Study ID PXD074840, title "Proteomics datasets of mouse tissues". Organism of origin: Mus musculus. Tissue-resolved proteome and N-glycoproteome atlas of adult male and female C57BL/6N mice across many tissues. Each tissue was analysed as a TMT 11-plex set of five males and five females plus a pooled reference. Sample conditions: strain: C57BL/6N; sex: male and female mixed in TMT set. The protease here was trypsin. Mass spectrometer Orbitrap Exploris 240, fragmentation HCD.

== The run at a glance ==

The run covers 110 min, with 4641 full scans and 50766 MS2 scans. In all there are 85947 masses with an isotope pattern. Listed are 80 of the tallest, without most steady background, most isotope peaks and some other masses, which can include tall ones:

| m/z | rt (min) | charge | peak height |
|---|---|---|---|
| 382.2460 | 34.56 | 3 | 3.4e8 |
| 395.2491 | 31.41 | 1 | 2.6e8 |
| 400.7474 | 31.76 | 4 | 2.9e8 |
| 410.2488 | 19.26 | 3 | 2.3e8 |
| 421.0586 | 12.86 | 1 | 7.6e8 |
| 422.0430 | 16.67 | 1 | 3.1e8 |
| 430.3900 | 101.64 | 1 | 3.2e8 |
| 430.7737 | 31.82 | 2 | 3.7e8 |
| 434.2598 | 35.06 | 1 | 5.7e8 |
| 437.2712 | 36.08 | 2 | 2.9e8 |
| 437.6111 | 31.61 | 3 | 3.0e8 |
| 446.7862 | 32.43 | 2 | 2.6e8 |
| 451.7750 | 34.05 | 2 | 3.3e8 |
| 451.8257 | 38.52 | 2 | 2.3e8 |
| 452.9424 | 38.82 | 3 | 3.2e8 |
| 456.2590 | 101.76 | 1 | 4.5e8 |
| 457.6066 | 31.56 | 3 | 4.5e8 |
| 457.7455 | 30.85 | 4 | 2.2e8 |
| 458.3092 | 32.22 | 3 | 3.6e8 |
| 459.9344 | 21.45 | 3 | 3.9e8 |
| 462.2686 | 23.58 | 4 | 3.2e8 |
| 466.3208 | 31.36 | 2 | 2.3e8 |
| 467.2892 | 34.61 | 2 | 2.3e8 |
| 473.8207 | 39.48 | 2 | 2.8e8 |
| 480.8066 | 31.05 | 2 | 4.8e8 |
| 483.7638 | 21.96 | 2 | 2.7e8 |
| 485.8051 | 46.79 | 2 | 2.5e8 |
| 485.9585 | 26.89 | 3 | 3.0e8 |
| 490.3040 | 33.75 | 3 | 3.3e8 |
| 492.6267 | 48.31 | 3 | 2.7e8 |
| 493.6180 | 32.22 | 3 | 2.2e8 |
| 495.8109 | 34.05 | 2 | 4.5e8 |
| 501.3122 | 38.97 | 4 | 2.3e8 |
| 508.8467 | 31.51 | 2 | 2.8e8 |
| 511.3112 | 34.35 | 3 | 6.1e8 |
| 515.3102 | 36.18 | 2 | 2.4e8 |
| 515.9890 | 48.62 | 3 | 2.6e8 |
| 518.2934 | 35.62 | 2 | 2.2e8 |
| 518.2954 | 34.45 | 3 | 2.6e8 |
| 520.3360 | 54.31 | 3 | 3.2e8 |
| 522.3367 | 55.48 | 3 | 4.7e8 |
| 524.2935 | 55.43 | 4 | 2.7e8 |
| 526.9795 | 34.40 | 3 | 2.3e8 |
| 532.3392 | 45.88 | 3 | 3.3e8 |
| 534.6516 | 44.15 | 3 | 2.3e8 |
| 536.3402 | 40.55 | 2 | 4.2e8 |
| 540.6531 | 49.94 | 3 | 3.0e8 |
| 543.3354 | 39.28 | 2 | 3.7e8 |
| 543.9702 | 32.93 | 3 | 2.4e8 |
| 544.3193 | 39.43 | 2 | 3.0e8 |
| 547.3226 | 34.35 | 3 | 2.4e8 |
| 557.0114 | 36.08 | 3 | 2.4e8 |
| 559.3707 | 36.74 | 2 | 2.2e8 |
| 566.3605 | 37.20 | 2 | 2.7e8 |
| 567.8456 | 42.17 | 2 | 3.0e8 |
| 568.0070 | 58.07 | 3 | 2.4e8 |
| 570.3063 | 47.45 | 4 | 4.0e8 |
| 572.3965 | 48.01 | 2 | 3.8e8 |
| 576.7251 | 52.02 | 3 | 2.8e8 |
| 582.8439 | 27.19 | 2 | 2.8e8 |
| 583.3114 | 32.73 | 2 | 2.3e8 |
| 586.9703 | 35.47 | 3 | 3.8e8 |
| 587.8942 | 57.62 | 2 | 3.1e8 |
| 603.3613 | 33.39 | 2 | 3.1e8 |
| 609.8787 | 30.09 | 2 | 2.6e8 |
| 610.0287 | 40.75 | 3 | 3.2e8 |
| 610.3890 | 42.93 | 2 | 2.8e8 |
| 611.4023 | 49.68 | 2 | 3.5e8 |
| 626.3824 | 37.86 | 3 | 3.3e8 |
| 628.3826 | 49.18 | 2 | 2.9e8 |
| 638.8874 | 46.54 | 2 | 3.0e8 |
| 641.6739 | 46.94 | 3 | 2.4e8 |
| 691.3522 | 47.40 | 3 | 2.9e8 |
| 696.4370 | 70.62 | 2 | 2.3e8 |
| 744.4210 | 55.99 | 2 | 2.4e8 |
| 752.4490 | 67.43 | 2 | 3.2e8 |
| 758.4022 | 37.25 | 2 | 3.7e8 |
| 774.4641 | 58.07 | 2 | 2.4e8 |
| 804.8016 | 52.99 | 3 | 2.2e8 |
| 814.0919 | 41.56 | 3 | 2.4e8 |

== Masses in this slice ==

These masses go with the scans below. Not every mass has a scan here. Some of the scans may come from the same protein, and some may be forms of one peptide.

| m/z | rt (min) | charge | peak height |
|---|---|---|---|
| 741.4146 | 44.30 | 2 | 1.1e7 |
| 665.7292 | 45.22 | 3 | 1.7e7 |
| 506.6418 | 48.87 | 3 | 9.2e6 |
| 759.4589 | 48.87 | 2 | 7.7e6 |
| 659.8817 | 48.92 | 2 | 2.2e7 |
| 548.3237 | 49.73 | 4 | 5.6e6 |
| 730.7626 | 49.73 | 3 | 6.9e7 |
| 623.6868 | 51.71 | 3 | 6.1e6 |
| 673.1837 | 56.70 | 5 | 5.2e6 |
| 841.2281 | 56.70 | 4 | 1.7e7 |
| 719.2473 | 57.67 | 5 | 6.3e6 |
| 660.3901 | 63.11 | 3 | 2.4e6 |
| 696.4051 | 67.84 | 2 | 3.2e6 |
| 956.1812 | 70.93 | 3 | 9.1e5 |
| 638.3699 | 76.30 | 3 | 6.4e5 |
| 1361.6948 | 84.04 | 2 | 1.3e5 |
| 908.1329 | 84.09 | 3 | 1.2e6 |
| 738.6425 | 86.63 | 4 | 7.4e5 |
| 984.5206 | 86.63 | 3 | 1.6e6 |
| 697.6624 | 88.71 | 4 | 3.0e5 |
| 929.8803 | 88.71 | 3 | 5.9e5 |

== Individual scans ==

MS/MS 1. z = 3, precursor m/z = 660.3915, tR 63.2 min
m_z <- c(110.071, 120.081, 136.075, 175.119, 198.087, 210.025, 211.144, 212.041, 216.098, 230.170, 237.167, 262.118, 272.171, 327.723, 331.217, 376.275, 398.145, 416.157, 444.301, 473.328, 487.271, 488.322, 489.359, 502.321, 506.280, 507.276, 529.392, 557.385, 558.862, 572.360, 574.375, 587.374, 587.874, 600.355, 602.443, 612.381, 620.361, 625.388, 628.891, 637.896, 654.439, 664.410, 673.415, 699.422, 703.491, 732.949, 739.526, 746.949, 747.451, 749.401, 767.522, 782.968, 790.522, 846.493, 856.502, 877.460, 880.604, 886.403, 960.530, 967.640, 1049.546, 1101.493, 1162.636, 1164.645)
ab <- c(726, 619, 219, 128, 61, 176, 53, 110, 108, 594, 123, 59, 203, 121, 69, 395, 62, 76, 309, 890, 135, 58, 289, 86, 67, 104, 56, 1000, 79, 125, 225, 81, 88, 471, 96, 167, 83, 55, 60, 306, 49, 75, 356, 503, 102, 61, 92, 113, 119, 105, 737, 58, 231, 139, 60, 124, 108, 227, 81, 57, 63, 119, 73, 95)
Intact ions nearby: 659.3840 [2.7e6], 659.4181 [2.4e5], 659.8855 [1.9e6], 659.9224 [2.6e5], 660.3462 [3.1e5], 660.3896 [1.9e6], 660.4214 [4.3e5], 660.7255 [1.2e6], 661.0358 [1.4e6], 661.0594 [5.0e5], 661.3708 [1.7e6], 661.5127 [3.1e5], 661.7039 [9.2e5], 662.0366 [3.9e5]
Candidate: [TMT6plex]-AEGIVFNTQSTIK[TMT6plex]L - 99%
From: Alpha-aminoadipic semialdehyde synthase, mitochondrial (Aass, Q99K67)
Assigned peaks: 120.081 imm F, 230.170 cleaved tag, 699.422 b5, 600.355 b4, 489.359 y2, 790.522 y5, 846.493 b6, 487.271 b3, 572.360 a4, 747.451 y11 2+ M+1, 746.949 y11 2+, 703.491 y4, 602.443 y3, 960.530 b7

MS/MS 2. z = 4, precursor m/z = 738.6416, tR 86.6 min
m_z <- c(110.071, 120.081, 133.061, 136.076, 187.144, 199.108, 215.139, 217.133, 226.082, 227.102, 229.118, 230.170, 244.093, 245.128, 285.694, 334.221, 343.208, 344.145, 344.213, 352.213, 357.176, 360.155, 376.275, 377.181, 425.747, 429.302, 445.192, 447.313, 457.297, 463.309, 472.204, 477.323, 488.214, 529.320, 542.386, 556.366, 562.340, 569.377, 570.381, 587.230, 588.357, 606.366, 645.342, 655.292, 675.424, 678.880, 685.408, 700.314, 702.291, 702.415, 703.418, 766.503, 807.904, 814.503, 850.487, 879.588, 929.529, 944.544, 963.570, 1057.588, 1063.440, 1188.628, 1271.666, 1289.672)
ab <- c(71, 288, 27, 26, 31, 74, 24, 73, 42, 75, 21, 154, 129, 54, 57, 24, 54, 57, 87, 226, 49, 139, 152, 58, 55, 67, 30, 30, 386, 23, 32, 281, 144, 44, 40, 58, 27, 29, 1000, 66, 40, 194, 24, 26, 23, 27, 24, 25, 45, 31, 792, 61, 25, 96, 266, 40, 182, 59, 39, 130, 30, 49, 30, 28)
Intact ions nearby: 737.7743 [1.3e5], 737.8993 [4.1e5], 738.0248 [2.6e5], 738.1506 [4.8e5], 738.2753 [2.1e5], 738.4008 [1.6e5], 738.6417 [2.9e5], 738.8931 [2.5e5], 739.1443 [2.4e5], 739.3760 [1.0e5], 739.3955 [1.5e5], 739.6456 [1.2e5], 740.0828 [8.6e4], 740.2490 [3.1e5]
Candidate: [TMT6plex]-NIIPFDQMTIDDLNEIFPETK[TMT6plex] - 99%
From: ATP synthase peripheral stalk subunit d, mitochondrial (Atp5pd, Q9DCX2)
Assigned peaks: 570.381 b3, 703.418 y4, 457.297 b2, 120.081 imm F, 477.323 y2, 850.487 y5, 352.213 y4 2+, 606.366 y3, 929.529 b6, 230.170 cleaved tag, 376.275 y1, 488.214 internal PFDQ, 360.155 internal PFD, 1057.588 b7, 244.093 internal DQ, 814.503 b5, 344.213 b1, 227.102 internal PE, 199.108 internal PE-CO, 217.133 internal PF-CO, 429.302 a2, 344.145 internal IDD, 425.747 y5 2+, 343.208 y4-H2O 2+, 245.128 internal PF, 357.176 internal LNE, 1188.628 b8, 542.386 a3, 588.357 y3-H2O, 963.570 y6, 472.204 internal DLNE, 187.144 internal TI-CO, 445.192 internal TIDD, 1271.666 b9-H2O, 1289.672 b9, 685.408 y4-H2O, 215.139 internal TI, 229.118 internal ID

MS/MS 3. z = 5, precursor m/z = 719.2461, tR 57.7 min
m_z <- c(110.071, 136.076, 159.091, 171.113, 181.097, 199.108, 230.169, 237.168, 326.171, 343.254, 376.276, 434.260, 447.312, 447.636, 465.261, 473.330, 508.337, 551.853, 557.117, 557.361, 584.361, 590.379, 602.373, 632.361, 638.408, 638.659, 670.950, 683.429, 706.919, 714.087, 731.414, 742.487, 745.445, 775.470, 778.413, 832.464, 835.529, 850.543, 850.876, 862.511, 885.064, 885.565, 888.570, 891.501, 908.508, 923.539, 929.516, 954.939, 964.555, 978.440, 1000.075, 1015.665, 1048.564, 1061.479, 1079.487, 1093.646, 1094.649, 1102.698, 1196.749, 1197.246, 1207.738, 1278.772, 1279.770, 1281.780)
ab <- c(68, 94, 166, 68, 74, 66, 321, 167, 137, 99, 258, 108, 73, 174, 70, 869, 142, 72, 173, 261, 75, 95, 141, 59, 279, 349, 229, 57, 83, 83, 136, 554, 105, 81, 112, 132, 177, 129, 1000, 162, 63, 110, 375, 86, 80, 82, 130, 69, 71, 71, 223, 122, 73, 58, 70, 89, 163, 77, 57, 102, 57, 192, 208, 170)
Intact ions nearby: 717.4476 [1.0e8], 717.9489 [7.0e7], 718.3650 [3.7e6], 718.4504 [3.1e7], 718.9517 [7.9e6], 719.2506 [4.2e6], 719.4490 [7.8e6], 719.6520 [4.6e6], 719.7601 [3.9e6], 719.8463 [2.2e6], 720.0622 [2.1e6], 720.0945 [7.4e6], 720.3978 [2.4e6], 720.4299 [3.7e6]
Candidate: [TMT6plex]-LK[TMT6plex]K[TMT6plex]PADITDVVK[TMT6plex]PIDLPTEEPK[TMT6plex] - 99%
From: Kallikrein-1 (Klk1, P15947) (or a close relative)
Assigned peaks: 850.876 b15 3+, 473.330 y2, 742.487 b12 3+, 888.570 b16 3+, 230.169 cleaved tag, 557.361 b9 3+, 376.276 y1, 670.950 b6 2+, 835.529 b9 2+, 447.636 b6 3+, 237.168 y2 2+, 602.373 y3, 326.171 internal PID, 731.414 y4, 832.464 y5, 929.516 y6, 885.565 b10 2+ M+1, 343.254 b1, 590.379 b10 3+, 584.361 y3-H2O, 181.097 internal PT-H2O, 465.261 y6 2+, 171.113 internal PT-CO, 199.108 internal PT, 885.064 b10 2+, 683.429 internal K[TMT6plex]PID
Probably co-isolated: [TMT6plex]-GFPTIYFSPANK[TMT6plex]K[TMT6plex] (3+, m/z 719.76): 434.260 b2, 632.361 b4, 745.445 b5, 908.508 b6, 1015.665 y5, 1102.698 y6

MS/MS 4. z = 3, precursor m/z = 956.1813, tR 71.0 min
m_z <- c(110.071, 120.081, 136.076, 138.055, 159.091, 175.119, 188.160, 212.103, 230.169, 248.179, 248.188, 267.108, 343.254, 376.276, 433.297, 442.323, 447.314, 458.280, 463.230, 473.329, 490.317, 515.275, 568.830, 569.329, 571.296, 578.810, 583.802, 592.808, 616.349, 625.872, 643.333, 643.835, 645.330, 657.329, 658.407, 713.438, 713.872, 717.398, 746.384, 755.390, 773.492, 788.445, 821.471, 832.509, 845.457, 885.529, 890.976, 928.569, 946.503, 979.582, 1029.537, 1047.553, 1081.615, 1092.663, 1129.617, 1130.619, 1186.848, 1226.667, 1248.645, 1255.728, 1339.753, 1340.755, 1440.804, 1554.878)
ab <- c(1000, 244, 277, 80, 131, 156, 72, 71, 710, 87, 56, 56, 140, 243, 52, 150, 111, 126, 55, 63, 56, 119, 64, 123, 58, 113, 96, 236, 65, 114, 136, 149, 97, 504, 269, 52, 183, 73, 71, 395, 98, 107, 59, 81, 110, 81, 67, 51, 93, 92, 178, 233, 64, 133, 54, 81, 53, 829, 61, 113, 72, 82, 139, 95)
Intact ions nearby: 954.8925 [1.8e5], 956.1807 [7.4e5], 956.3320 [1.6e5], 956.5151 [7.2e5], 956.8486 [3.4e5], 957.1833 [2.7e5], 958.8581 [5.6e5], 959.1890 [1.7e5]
Candidate: [TMT6plex]-LDASTQTTHELTIPNNLIGC[Carbamidomethyl]IIGR - 99%
From: Poly(rC)-binding protein 1 (Pcbp1, P60335)
Assigned peaks: 110.071 imm H, 1226.667 y11, 230.169 cleaved tag, 657.329 b10 2+, 755.390 b12-H2O 2+, 592.808 b9 2+, 1047.553 b8, 713.872 b11 2+, 1029.537 b8-H2O, 175.119 y1, 343.254 b1, 1440.804 y13, 458.280 b2, 845.457 b6, 788.445 y7, 583.802 b9-H2O 2+, 946.503 b7, 1340.755 y12 M+1, 717.398 b5, 1339.753 y12, 212.103 internal PN, 616.349 b4, 267.108 internal HE, 1129.617 y10

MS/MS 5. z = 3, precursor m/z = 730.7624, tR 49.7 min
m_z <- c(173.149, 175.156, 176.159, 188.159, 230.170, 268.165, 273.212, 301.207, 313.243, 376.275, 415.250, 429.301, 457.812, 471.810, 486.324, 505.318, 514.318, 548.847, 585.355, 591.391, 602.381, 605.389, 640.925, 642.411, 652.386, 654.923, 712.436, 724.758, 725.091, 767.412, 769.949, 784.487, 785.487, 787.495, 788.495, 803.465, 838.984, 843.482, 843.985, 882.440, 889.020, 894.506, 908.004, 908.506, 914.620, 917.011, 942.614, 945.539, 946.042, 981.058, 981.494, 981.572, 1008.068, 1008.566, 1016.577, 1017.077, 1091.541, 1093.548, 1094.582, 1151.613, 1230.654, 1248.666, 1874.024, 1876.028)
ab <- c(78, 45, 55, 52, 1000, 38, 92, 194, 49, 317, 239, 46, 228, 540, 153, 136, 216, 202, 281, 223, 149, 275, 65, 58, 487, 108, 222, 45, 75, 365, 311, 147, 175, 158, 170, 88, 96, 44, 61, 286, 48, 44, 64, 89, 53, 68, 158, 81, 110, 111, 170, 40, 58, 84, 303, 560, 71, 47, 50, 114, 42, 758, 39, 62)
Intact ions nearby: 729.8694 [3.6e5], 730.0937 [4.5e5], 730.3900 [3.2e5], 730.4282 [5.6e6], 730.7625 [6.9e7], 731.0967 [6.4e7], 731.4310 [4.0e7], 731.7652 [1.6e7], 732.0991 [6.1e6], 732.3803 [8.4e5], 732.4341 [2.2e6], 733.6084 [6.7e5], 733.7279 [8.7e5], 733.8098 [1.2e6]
Candidate: [TMT6plex]-ANVAK[TMT6plex]PGLVDDFEK[TMT6plex] - 99%
From: ATP synthase peripheral stalk subunit d, mitochondrial (Atp5pd, Q9DCX2)
Assigned peaks: 230.170 cleaved tag, 1248.666 y9, 471.810 b5 2+, 652.386 y3, 767.412 y4, 376.275 y1, 769.949 b11 2+, 882.440 y5, 585.355 b4, 605.389 b8 2+, 415.250 b2, 712.436 b10 2+, 514.318 b3, 548.847 b7 2+, 301.207 b1, 942.614 b5, 486.324 a3, 505.318 y2, 1151.613 y8, 946.042 y13 2+ M+1, 654.923 b9 2+, 838.984 y11 2+, 273.212 a1, 908.506 b13 2+ M+1, 803.465 y10 2+, 945.539 y13 2+, 725.091 prec-NH3 3+, 908.004 b13 2+, 843.985 b12 2+ M+1, 642.411 internal NVAK[TMT6plex], 914.620 a5, 1094.582 y7, 429.301 internal AK[TMT6plex], 724.758 prec-H2O 3+, 843.482 b12 2+, 1230.654 y9-H2O, 268.165 internal PGL

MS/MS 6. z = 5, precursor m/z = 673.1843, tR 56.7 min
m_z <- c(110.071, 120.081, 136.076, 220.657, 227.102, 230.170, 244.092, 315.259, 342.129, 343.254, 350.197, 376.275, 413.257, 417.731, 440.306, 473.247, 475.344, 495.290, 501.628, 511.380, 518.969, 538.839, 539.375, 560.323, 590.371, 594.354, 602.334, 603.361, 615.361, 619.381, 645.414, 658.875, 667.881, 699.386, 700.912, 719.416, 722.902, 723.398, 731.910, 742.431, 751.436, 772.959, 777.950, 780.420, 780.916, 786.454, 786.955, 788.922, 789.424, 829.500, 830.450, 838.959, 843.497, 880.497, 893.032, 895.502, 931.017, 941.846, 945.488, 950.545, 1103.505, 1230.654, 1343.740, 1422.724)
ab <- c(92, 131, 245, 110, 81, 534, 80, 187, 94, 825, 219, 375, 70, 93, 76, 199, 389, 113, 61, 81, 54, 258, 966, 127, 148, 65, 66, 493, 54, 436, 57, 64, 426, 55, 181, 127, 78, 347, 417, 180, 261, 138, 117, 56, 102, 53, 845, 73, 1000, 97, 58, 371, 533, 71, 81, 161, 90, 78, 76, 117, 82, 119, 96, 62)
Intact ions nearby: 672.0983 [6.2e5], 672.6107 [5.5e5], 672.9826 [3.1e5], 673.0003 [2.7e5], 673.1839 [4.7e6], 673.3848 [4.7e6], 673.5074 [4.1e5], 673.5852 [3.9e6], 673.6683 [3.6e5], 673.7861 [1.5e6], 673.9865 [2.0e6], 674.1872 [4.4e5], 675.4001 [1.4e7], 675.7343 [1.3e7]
Candidate: [TMT6plex]-IPVPEDK[TMT6plex]YTALVDQEEK[TMT6plex]EDVK[TMT6plex] - 99%
From: ATP synthase peripheral stalk subunit d, mitochondrial (Atp5pd, Q9DCX2)
Assigned peaks: 789.424 y9 2+, 539.375 b3, 786.955 b10 2+, 343.254 b1, 230.170 cleaved tag, 843.497 b11 2+, 603.361 y6 2+, 619.381 b7 2+, 667.881 y7 2+, 731.910 y8 2+, 475.344 y2, 376.275 y1, 838.959 y10 2+, 723.398 y8-NH3 2+, 751.436 b9 2+, 538.839 y5 2+, 136.076 imm Y, 315.259 a1, 700.912 b8 2+, 742.431 b9-H2O 2+, 895.502 y11 2+, 590.371 y3, 719.416 y4, 950.545 b13 2+, 777.950 b10-H2O 2+, 780.916 y9-NH3 2+, 342.129 internal PED, 931.017 y12 2+, 893.032 b12 2+, 227.102 internal PE, 511.380 a3, 244.092 internal DQ, 722.902 y8-H2O 2+, 941.846 y18 3+, 440.306 b2, 880.497 b6, 602.334 internal EDK[TMT6plex], 594.354 y6-H2O 2+, 658.875 y7-H2O 2+, 830.450 y10-NH3 2+, 780.420 y9-H2O 2+, 699.386 internal PEDK[TMT6plex]

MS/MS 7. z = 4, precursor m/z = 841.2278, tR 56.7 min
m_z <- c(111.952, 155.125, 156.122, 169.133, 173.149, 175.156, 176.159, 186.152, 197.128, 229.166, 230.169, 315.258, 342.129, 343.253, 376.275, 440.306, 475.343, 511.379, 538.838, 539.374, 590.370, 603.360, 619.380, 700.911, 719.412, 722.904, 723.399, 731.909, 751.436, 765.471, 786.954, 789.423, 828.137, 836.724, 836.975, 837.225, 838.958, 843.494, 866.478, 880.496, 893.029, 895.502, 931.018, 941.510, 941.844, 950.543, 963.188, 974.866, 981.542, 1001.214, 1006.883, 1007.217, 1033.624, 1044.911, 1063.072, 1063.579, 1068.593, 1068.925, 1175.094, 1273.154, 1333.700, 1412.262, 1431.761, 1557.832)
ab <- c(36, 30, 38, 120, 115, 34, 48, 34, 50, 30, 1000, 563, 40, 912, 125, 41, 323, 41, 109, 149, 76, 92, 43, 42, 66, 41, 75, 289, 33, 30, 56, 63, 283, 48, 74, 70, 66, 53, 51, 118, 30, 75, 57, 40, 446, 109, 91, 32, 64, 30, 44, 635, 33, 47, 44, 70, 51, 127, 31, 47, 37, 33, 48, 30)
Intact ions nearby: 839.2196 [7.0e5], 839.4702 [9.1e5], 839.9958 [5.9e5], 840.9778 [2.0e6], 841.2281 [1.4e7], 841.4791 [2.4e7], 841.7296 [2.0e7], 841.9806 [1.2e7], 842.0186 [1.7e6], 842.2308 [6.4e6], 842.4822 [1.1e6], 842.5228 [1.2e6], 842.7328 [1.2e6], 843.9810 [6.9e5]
The same neutral mass as scan 6, at another charge and at about the same time. Shared peaks include scan 6's y5 2+, y6 2+, y8 2+, y9 2+, y10 2+, y11 2+, y12 2+ and y18 3+.
Candidate: [TMT6plex]-IPVPEDK[TMT6plex]YTALVDQEEK[TMT6plex]EDVK[TMT6plex] - 99%
From: ATP synthase peripheral stalk subunit d, mitochondrial (Atp5pd, Q9DCX2)
Assigned peaks: 230.169 cleaved tag, 343.253 b1, 1007.217 y20 3+, 315.258 a1, 941.844 y18 3+, 475.343 y2, 731.909 y8 2+, 828.137 y15 3+, 539.374 b3, 376.275 y1, 169.133 internal PV-CO, 880.496 b6, 538.838 y5 2+, 950.543 b13 2+, 603.360 y6 2+, 963.188 b19 3+, 590.370 y3, 723.399 y8-NH3 2+, 895.502 y11 2+, 836.975 prec-NH3 4+, 1063.579 y14 2+ M+1, 837.225 prec-NH3 4+ M+1, 719.412 y4, 838.958 y10 2+, 981.542 y13 2+, 789.423 y9 2+, 931.018 y12 2+, 786.954 b10 2+, 843.494 b11 2+, 866.478 y16 3+, 197.128 internal PV, 836.724 prec-H2O 4+, 1063.072 y14 2+, 619.380 b7 2+, 700.911 b8 2+, 511.379 a3, 440.306 b2, 722.904 y8-H2O 2+, 342.129 internal PED, 751.436 b9 2+, 1412.262 y18 2+, 974.866 y19 3+, 893.029 b12 2+, 765.471 b5

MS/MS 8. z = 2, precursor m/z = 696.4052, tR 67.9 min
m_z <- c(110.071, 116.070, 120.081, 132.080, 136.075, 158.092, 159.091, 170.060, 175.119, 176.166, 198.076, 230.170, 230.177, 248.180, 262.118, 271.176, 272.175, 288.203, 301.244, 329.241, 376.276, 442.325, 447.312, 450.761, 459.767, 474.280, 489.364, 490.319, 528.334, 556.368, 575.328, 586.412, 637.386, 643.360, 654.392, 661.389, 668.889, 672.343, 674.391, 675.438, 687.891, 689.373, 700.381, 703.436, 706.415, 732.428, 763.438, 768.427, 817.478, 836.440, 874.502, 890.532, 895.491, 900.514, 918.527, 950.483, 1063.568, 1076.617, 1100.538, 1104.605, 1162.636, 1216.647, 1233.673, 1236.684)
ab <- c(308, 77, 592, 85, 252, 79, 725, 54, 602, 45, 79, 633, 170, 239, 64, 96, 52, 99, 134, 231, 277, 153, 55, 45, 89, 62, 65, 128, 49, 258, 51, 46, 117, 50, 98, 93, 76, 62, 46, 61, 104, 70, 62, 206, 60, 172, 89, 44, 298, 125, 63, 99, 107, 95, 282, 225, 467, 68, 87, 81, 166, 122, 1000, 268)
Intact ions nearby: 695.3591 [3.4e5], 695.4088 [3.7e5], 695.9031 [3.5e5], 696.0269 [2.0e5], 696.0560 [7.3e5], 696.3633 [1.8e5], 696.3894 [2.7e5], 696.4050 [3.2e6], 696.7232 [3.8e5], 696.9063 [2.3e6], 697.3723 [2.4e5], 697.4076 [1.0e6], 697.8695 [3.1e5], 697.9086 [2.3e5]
Candidate: [TMT6plex]-VLNFNTWIR - 99%
From: Kallikrein-1 (Klk1, P15947)
Assigned peaks: 159.091 imm W, 230.170 cleaved tag, 175.119 y1, 120.081 imm F, 1063.568 y8, 817.478 b5, 918.527 b6, 556.368 b3, 329.241 b1, 950.483 y7, 703.436 b4, 442.325 b2, 301.244 a1, 836.440 y6, 687.891 prec-NH3 2+, 890.532 a6, 288.203 y2, 271.176 y2-NH3, 900.514 b6-H2O, 1104.605 b7, 158.092 y1-NH3, 689.373 y5, 262.118 internal NF, 672.343 y5-NH3, 474.280 y3, 675.438 a4, 575.328 y4

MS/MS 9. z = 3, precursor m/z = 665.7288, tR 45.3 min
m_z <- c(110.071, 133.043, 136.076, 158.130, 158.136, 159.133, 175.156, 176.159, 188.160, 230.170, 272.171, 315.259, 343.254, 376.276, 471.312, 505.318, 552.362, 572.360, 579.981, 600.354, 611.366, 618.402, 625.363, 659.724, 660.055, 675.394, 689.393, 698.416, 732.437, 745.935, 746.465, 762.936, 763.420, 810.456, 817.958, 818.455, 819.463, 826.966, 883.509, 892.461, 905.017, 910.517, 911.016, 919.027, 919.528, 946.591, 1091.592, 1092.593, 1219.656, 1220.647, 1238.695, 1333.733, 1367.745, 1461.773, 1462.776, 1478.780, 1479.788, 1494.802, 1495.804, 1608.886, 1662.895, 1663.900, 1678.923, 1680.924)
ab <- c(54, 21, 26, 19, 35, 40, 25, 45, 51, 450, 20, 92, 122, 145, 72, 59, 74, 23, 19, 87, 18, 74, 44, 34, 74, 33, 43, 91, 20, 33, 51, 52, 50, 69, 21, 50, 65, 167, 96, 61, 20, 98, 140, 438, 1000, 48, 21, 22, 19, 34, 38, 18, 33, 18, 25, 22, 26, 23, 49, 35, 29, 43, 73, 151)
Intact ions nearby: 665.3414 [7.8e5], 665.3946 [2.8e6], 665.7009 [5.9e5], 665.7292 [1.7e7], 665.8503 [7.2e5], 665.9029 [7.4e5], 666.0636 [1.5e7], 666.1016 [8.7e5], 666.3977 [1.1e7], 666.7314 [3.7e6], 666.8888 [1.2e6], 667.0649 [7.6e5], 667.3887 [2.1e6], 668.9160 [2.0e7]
Candidate: [TMT6plex]-IQEYEK[TMT6plex]QLEK[TMT6plex] - 99%
From: ATP synthase peripheral stalk subunit d, mitochondrial (Atp5pd, Q9DCX2)
Assigned peaks: 230.170 cleaved tag, 826.966 y9 2+, 376.276 y1, 343.254 b1, 315.259 a1, 698.416 y7 2+, 600.354 b3, 618.402 y3, 552.362 y5 2+, 660.055 prec-NH3 3+, 471.312 b2, 810.456 b9 2+, 892.461 b5, 505.318 y2, 762.936 y8 2+, 746.465 y4, 763.420 b4, 818.455 y9-NH3 2+, 625.363 b6 2+, 689.393 b7 2+, 659.724 prec-H2O 3+, 745.935 b8 2+, 136.076 imm Y, 572.360 a3, 817.958 y9-H2O 2+

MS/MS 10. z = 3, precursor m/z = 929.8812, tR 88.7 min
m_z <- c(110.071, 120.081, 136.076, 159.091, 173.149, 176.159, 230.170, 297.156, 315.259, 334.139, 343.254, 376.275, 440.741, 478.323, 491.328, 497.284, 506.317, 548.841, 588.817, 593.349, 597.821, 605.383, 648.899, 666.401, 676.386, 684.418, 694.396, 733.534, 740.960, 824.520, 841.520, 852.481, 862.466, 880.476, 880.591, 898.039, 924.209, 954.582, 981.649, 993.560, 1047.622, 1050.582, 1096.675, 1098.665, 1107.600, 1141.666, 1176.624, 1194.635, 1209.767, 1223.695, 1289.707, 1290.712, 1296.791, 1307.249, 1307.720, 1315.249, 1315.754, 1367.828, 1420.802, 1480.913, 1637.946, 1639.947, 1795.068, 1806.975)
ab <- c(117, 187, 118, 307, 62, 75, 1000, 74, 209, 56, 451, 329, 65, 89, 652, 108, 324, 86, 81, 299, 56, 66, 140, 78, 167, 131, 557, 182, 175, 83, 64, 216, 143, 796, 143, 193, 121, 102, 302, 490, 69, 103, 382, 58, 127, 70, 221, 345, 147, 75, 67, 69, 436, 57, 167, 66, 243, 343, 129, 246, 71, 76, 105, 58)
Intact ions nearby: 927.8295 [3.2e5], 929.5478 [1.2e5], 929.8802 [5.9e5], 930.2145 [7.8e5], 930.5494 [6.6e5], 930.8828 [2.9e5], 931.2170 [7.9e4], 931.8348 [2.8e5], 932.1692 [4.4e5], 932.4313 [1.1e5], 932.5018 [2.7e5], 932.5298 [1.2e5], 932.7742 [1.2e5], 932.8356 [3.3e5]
Candidate: [TMT6plex]-LYSTWIGGSILASLDTFK[TMT6plex]K[TMT6plex] - 99%
From: Beta-centractin (Actr1b, Q8R5C5) (or a close relative)
Assigned peaks: 230.170 cleaved tag, 880.476 b5, 491.328 y4 2+, 694.396 b4, 993.560 b6, 343.254 b1, 1296.791 y7, 1096.675 y5, 1194.635 b9, 1367.828 y8, 376.275 y1, 506.317 b2, 159.091 imm W, 981.649 y4, 593.349 b3, 1480.913 y9, 1176.624 b9-H2O, 852.481 a5, 315.259 a1, 898.039 y13 2+, 120.081 imm F, 733.534 y2, 740.960 y9 2+, 1307.720 b10, 676.386 b4-H2O, 1209.767 y6, 862.466 b5-H2O, 648.899 y7 2+, 684.418 y8 2+, 1420.802 b11, 1107.600 b8, 924.209 prec-NH3 3+, 136.076 imm Y, 1795.068 y13, 1050.582 b7, 954.582 y14 2+, 478.323 a2, 548.841 y5 2+, 666.401 a4, 1141.666 y17 2+, 1047.622 y15 2+, 1290.712 b10-H2O M+1, 1289.707 b10-H2O, 605.383 y6 2+, 1806.975 b15

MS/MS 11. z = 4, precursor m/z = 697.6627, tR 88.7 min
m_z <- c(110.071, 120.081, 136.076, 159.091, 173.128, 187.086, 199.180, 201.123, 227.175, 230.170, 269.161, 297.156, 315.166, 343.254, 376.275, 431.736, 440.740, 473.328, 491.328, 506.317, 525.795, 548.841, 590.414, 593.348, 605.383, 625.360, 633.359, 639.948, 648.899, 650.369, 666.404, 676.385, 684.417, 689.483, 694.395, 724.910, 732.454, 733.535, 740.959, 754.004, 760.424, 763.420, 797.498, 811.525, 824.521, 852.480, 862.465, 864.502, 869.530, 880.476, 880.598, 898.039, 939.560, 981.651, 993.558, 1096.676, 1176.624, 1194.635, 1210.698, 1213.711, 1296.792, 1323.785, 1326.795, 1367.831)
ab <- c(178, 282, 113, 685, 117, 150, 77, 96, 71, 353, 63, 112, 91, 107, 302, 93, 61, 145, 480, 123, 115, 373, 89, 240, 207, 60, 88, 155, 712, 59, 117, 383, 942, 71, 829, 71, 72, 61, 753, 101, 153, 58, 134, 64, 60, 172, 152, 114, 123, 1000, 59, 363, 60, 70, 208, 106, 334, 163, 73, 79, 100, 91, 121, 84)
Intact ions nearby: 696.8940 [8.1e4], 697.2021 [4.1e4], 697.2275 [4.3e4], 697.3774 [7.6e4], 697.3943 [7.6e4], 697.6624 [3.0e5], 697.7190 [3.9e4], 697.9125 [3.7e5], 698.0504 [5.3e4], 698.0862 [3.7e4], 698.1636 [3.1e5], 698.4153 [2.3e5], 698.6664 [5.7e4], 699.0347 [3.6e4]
Same neutral mass as scan 10, at another charge and at about the same time. Shared peaks include that scan's y5 2+, y6 2+, y7, y7 2+, y8, y8 2+, y9 2+ and y13 2+.
Candidate: [TMT6plex]-LYSTWIGGSILASLDTFK[TMT6plex]K[TMT6plex] - 99%
From: Beta-centractin (Actr1b, Q8R5C5) (or a close relative)
Assigned peaks: 880.476 b5, 684.417 y8 2+, 694.395 b4, 740.959 y9 2+, 648.899 y7 2+, 159.091 imm W, 491.328 y4 2+, 676.385 b4-H2O, 548.841 y5 2+, 898.039 y13 2+, 230.170 cleaved tag, 1176.624 b9-H2O, 376.275 y1, 120.081 imm F, 593.348 b3, 993.558 b6, 605.383 y6 2+, 852.480 a5, 1194.635 b9, 862.465 b5-H2O, 797.498 y10 2+, 506.317 b2, 869.530 y12 2+, 666.404 a4, 173.128 internal SI-CO, 136.076 imm Y, 343.254 b1, 1096.676 y5, 1296.792 y7, 201.123 internal SI, 315.166 internal IGGS, 1367.831 y8, 199.180 internal IL-CO, 227.175 internal IL, 981.651 y4, 733.535 y2, 880.598 y3

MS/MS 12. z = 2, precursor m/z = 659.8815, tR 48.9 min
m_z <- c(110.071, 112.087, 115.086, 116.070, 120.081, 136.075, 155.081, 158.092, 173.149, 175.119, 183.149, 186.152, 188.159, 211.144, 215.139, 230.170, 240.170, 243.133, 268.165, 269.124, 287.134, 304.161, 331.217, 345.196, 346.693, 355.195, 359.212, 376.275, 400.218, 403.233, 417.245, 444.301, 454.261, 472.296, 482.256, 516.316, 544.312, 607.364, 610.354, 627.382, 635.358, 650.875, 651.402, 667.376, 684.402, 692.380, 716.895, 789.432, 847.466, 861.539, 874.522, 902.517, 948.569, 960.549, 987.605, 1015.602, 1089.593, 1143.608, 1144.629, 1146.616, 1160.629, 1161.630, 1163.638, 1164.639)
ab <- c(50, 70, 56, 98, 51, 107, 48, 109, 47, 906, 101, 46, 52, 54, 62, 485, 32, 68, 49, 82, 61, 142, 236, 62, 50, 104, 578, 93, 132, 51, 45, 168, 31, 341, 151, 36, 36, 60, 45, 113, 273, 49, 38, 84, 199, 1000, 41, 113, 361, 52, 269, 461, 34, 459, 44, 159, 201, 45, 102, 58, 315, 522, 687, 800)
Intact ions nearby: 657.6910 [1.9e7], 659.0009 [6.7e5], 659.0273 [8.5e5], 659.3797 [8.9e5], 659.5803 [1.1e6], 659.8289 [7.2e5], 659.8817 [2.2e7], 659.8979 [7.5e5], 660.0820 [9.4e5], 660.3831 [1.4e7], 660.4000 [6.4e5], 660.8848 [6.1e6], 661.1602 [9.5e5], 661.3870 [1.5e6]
Candidate: [TMT6plex]-EIYGPILER - 99%
From: Alpha-aminoadipic semialdehyde synthase, mitochondrial (Aass, Q99K67)
Assigned peaks: 692.380 b4, 175.119 y1, 359.212 b1, 230.170 cleaved tag, 902.517 b6, 960.549 y8, 847.466 y7, 472.296 b2, 635.358 b3, 874.522 a6, 331.217 a1, 684.402 y6, 444.301 a2, 1015.602 b7, 304.161 y2, 400.218 y3-NH3, 789.432 b5, 627.382 y5, 158.092 y1-NH3, 136.075 imm Y, 183.149 internal PI-CO, 667.376 y6-NH3, 112.087 imm R-NH3, 243.133 internal LE, 215.139 internal LE-CO, 287.134 y2-NH3, 607.364 a3, 211.144 internal PI, 650.875 prec-H2O 2+, 268.165 internal GPI, 155.081 internal GP, 610.354 y5-NH3, 417.245 y3, 987.605 a7

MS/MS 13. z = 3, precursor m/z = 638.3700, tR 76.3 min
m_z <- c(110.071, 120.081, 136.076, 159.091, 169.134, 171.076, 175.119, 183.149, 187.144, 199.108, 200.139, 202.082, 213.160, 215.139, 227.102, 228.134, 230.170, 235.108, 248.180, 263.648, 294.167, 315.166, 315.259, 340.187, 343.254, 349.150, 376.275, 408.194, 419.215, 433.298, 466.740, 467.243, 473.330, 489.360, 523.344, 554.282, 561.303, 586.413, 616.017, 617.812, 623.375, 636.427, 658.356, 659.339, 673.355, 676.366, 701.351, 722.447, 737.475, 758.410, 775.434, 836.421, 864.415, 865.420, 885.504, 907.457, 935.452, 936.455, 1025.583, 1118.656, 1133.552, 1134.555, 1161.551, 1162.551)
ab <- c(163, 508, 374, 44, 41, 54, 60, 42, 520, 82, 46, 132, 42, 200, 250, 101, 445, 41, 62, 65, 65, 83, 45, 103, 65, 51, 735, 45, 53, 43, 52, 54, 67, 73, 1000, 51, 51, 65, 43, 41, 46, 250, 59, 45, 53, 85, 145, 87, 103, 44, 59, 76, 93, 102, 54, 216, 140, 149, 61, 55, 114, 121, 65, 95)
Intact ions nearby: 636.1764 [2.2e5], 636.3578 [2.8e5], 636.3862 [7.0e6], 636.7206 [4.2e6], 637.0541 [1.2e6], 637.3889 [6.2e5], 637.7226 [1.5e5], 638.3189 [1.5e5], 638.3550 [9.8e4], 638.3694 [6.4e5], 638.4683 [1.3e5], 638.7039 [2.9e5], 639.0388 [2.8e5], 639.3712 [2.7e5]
Candidate: TLFSNIVLSGGSTLFK[TMT6plex] - 99%
From: Beta-centractin (Actr1b, Q8R5C5) (or a close relative)
Assigned peaks: 523.344 y2, 376.275 y1, 187.144 a2, 120.081 imm F, 230.170 cleaved tag, 636.427 y3, 215.139 b2, 202.082 internal SN, 737.475 y4, 228.134 internal NI, 676.366 b6, 315.166 internal SNI, 1025.583 y8, 658.356 b6-H2O, 775.434 b7, 349.150 internal FSN, 200.139 internal NI-CO, 659.339 b6-NH3, 758.410 b7-NH3, 213.160 internal IV, 235.108 internal FS

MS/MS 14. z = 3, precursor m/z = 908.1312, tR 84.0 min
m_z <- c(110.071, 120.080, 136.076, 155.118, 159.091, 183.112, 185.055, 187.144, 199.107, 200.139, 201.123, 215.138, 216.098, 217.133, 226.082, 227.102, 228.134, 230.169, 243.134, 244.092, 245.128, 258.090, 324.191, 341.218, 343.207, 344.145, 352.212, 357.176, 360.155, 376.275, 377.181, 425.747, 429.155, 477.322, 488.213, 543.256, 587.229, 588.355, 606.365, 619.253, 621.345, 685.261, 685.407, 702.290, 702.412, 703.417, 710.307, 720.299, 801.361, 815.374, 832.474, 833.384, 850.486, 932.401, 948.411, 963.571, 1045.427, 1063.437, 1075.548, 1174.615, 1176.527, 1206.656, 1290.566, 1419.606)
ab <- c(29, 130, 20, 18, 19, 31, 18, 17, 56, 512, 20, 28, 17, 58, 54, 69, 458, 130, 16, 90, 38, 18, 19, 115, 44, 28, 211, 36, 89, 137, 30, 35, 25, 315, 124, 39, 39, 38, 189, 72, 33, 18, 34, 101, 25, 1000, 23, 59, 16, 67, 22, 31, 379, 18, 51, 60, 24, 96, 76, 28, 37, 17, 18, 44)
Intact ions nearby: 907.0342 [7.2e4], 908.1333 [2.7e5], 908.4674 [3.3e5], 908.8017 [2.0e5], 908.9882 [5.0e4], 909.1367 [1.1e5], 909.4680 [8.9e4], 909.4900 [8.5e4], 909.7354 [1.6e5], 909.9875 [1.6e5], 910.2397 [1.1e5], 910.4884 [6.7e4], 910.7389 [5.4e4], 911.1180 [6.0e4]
Against scan 2, the neutral mass is about 229.17 Da lighter. Shared peaks include scan 2's y1, y2, y3, y4, y4 2+, y5, y5 2+ and y6. Shifted by that mass: that scan's b2 to 228.134, b3 to 341.218.
Candidate: NIIPFDQMTIDDLNEIFPETK[TMT6plex] - 90%
From: ATP synthase peripheral stalk subunit d, mitochondrial (Atp5pd, Q9DCX2)
Assigned peaks: 703.417 y4, 200.139 a2, 228.134 b2, 850.486 y5, 477.322 y2, 352.212 y4 2+, 606.365 y3, 376.275 y1, 120.080 imm F, 230.169 cleaved tag, 488.213 internal PFDQ, 341.218 b3, 244.092 internal DQ, 360.155 internal PFD, 619.253 internal PFDQM, 227.102 internal PE, 963.571 y6, 720.299 internal PFDQMT, 217.133 internal PF-CO, 199.107 internal PE-CO, 343.207 y4-H2O 2+, 245.128 internal PF, 588.355 y3-H2O, 357.176 internal LNE, 425.747 y5 2+, 685.407 y4-H2O, 344.145 internal IDD, 215.138 internal TI, 832.474 y5-H2O, 324.191 b3-NH3, 216.098 internal DQ-CO, 1206.656 y8, 187.144 internal TI-CO, 243.134 internal EI

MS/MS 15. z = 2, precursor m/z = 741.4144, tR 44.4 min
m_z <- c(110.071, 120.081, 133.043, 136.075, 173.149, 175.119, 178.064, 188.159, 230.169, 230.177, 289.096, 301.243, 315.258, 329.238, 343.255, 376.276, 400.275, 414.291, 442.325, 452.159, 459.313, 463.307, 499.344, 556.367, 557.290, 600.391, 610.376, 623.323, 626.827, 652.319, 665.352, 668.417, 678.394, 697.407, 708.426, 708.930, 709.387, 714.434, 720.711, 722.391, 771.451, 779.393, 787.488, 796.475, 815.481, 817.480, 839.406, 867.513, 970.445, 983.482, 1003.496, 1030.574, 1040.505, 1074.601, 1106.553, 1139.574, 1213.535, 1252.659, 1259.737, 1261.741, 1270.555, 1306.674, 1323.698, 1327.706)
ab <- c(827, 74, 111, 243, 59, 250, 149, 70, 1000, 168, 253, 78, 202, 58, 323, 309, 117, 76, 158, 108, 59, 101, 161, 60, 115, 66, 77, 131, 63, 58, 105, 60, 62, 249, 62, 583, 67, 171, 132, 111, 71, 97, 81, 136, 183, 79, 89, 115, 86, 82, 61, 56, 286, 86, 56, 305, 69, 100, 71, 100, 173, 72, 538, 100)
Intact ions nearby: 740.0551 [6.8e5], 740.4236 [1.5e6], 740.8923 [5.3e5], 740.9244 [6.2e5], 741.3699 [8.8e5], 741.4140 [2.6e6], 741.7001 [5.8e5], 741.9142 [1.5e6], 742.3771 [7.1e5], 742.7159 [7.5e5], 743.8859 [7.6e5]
Candidate: [TMT6plex]-IVGGFNC[Carbamidomethyl]EK[TMT6plex] - 99%
From: Kallikrein-1 (Klk1, P15947) (or a close relative)
Assigned peaks: 230.169 cleaved tag, 343.255 b1, 376.276 y1, 1139.574 y8, 1040.505 y7, 315.258 a1, 499.344 b3, 442.325 b2, 133.043 imm C(cam), 665.352 y3, 779.393 y4, 983.482 y6, 817.480 b6, 120.081 imm F, 556.367 b4, 1106.553 b8

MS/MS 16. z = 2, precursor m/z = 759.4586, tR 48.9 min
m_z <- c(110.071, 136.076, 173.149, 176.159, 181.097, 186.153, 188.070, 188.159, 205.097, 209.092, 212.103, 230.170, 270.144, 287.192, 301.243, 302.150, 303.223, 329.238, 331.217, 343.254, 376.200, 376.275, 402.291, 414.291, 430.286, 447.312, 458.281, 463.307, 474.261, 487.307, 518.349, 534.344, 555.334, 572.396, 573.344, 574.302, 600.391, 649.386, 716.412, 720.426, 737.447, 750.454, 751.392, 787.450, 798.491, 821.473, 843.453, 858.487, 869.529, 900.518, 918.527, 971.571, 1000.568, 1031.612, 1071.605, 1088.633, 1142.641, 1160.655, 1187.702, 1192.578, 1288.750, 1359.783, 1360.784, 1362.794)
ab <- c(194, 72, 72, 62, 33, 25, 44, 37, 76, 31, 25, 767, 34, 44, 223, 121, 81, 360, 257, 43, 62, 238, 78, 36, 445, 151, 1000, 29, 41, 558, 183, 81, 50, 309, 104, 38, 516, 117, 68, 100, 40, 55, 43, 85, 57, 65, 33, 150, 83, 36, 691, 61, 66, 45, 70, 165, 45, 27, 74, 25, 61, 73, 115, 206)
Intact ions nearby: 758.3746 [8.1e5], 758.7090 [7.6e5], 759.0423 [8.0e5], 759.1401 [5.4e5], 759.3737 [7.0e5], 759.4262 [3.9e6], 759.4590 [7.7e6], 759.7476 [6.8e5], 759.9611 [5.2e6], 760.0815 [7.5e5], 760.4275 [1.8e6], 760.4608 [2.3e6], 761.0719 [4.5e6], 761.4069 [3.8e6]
Candidate: [TMT6plex]-TVGLPTAMAAK[TMT6plex] - 99%
From: Alpha-aminoadipic semialdehyde synthase, mitochondrial (Aass, Q99K67)
Assigned peaks: 230.170 cleaved tag, 918.527 y7, 487.307 b3, 600.391 b4, 430.286 b2, 572.396 a4, 331.217 b1, 376.275 y1, 518.349 y3, 1088.633 y9, 447.312 y2, 649.386 y4, 720.426 y5, 869.529 b7, 303.223 a1, 402.291 a2, 1187.702 y10, 1071.605 b9, 1000.568 b8, 821.473 y6, 798.491 b6, 750.454 prec-H2O 2+, 1142.641 b10, 1031.612 y8, 900.518 y7-H2O, 270.144 internal PTA

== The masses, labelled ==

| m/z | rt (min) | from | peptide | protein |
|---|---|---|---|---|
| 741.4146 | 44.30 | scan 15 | [TMT6plex]-IVGGFNC[Carbamidomethyl]EK[TMT6plex] | Klk1 (or a close relative) |
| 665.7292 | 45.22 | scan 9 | [TMT6plex]-IQEYEK[TMT6plex]QLEK[TMT6plex] | Atp5pd |
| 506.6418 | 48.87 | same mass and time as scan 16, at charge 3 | [TMT6plex]-TVGLPTAMAAK[TMT6plex] | Aass |
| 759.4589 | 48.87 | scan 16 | [TMT6plex]-TVGLPTAMAAK[TMT6plex] | Aass |
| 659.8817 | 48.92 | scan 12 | [TMT6plex]-EIYGPILER | Aass |
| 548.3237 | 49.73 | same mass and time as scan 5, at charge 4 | [TMT6plex]-ANVAK[TMT6plex]PGLVDDFEK[TMT6plex] | Atp5pd |
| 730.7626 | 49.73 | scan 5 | [TMT6plex]-ANVAK[TMT6plex]PGLVDDFEK[TMT6plex] | Atp5pd |
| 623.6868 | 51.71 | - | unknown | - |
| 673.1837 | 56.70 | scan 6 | [TMT6plex]-IPVPEDK[TMT6plex]YTALVDQEEK[TMT6plex]EDVK[TMT6plex] | Atp5pd |
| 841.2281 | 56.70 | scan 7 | [TMT6plex]-IPVPEDK[TMT6plex]YTALVDQEEK[TMT6plex]EDVK[TMT6plex] | Atp5pd |
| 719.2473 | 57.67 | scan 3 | [TMT6plex]-LK[TMT6plex]K[TMT6plex]PADITDVVK[TMT6plex]PIDLPTEEPK[TMT6plex] | Klk1 (or a close relative) |
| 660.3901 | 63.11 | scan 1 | [TMT6plex]-AEGIVFNTQSTIK[TMT6plex]L | Aass |
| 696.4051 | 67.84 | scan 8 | [TMT6plex]-VLNFNTWIR | Klk1 |
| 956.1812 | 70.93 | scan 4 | [TMT6plex]-LDASTQTTHELTIPNNLIGC[Carbamidomethyl]IIGR | Pcbp1 |
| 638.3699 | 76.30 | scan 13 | TLFSNIVLSGGSTLFK[TMT6plex] | Actr1b (or a close relative) |
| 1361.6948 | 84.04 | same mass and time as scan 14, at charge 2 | NIIPFDQMTIDDLNEIFPETK[TMT6plex] | Atp5pd |
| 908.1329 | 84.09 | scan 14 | NIIPFDQMTIDDLNEIFPETK[TMT6plex] | Atp5pd |
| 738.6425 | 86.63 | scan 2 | [TMT6plex]-NIIPFDQMTIDDLNEIFPETK[TMT6plex] | Atp5pd |
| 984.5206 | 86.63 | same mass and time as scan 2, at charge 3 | [TMT6plex]-NIIPFDQMTIDDLNEIFPETK[TMT6plex] | Atp5pd |
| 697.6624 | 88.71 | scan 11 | [TMT6plex]-LYSTWIGGSILASLDTFK[TMT6plex]K[TMT6plex] | Actr1b (or a close relative) |
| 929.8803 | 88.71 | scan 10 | [TMT6plex]-LYSTWIGGSILASLDTFK[TMT6plex]K[TMT6plex] | Actr1b (or a close relative) |

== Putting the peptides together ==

- Scans 1, 12 and 16: 3 peptides of Alpha-aminoadipic semialdehyde synthase, mitochondrial (Aass, Q99K67). These scans cover residues 873-883, 902-910 and 913-926 of its 926 residues.
- Scans 2, 5, 6, 7, 9 and 14: 4 peptides of ATP synthase peripheral stalk subunit d, mitochondrial (Atp5pd, Q9DCX2). These scans cover residues 59-72, 79-99, 112-121 and 124-144 of its 161 residues.
- Scans 3, 8 and 15: 3 peptides of Kallikrein-1 (Klk1, P15947). These scans cover residues 25-33, 126-147 and 246-254 of its 261 residues. 2 of the peptides could also come from a close relative.
- Scans 10, 11 and 13: 2 peptides of Beta-centractin (Actr1b, Q8R5C5). These scans cover residues 293-308 and 337-355 of its 376 residues. Each could also come from a close relative.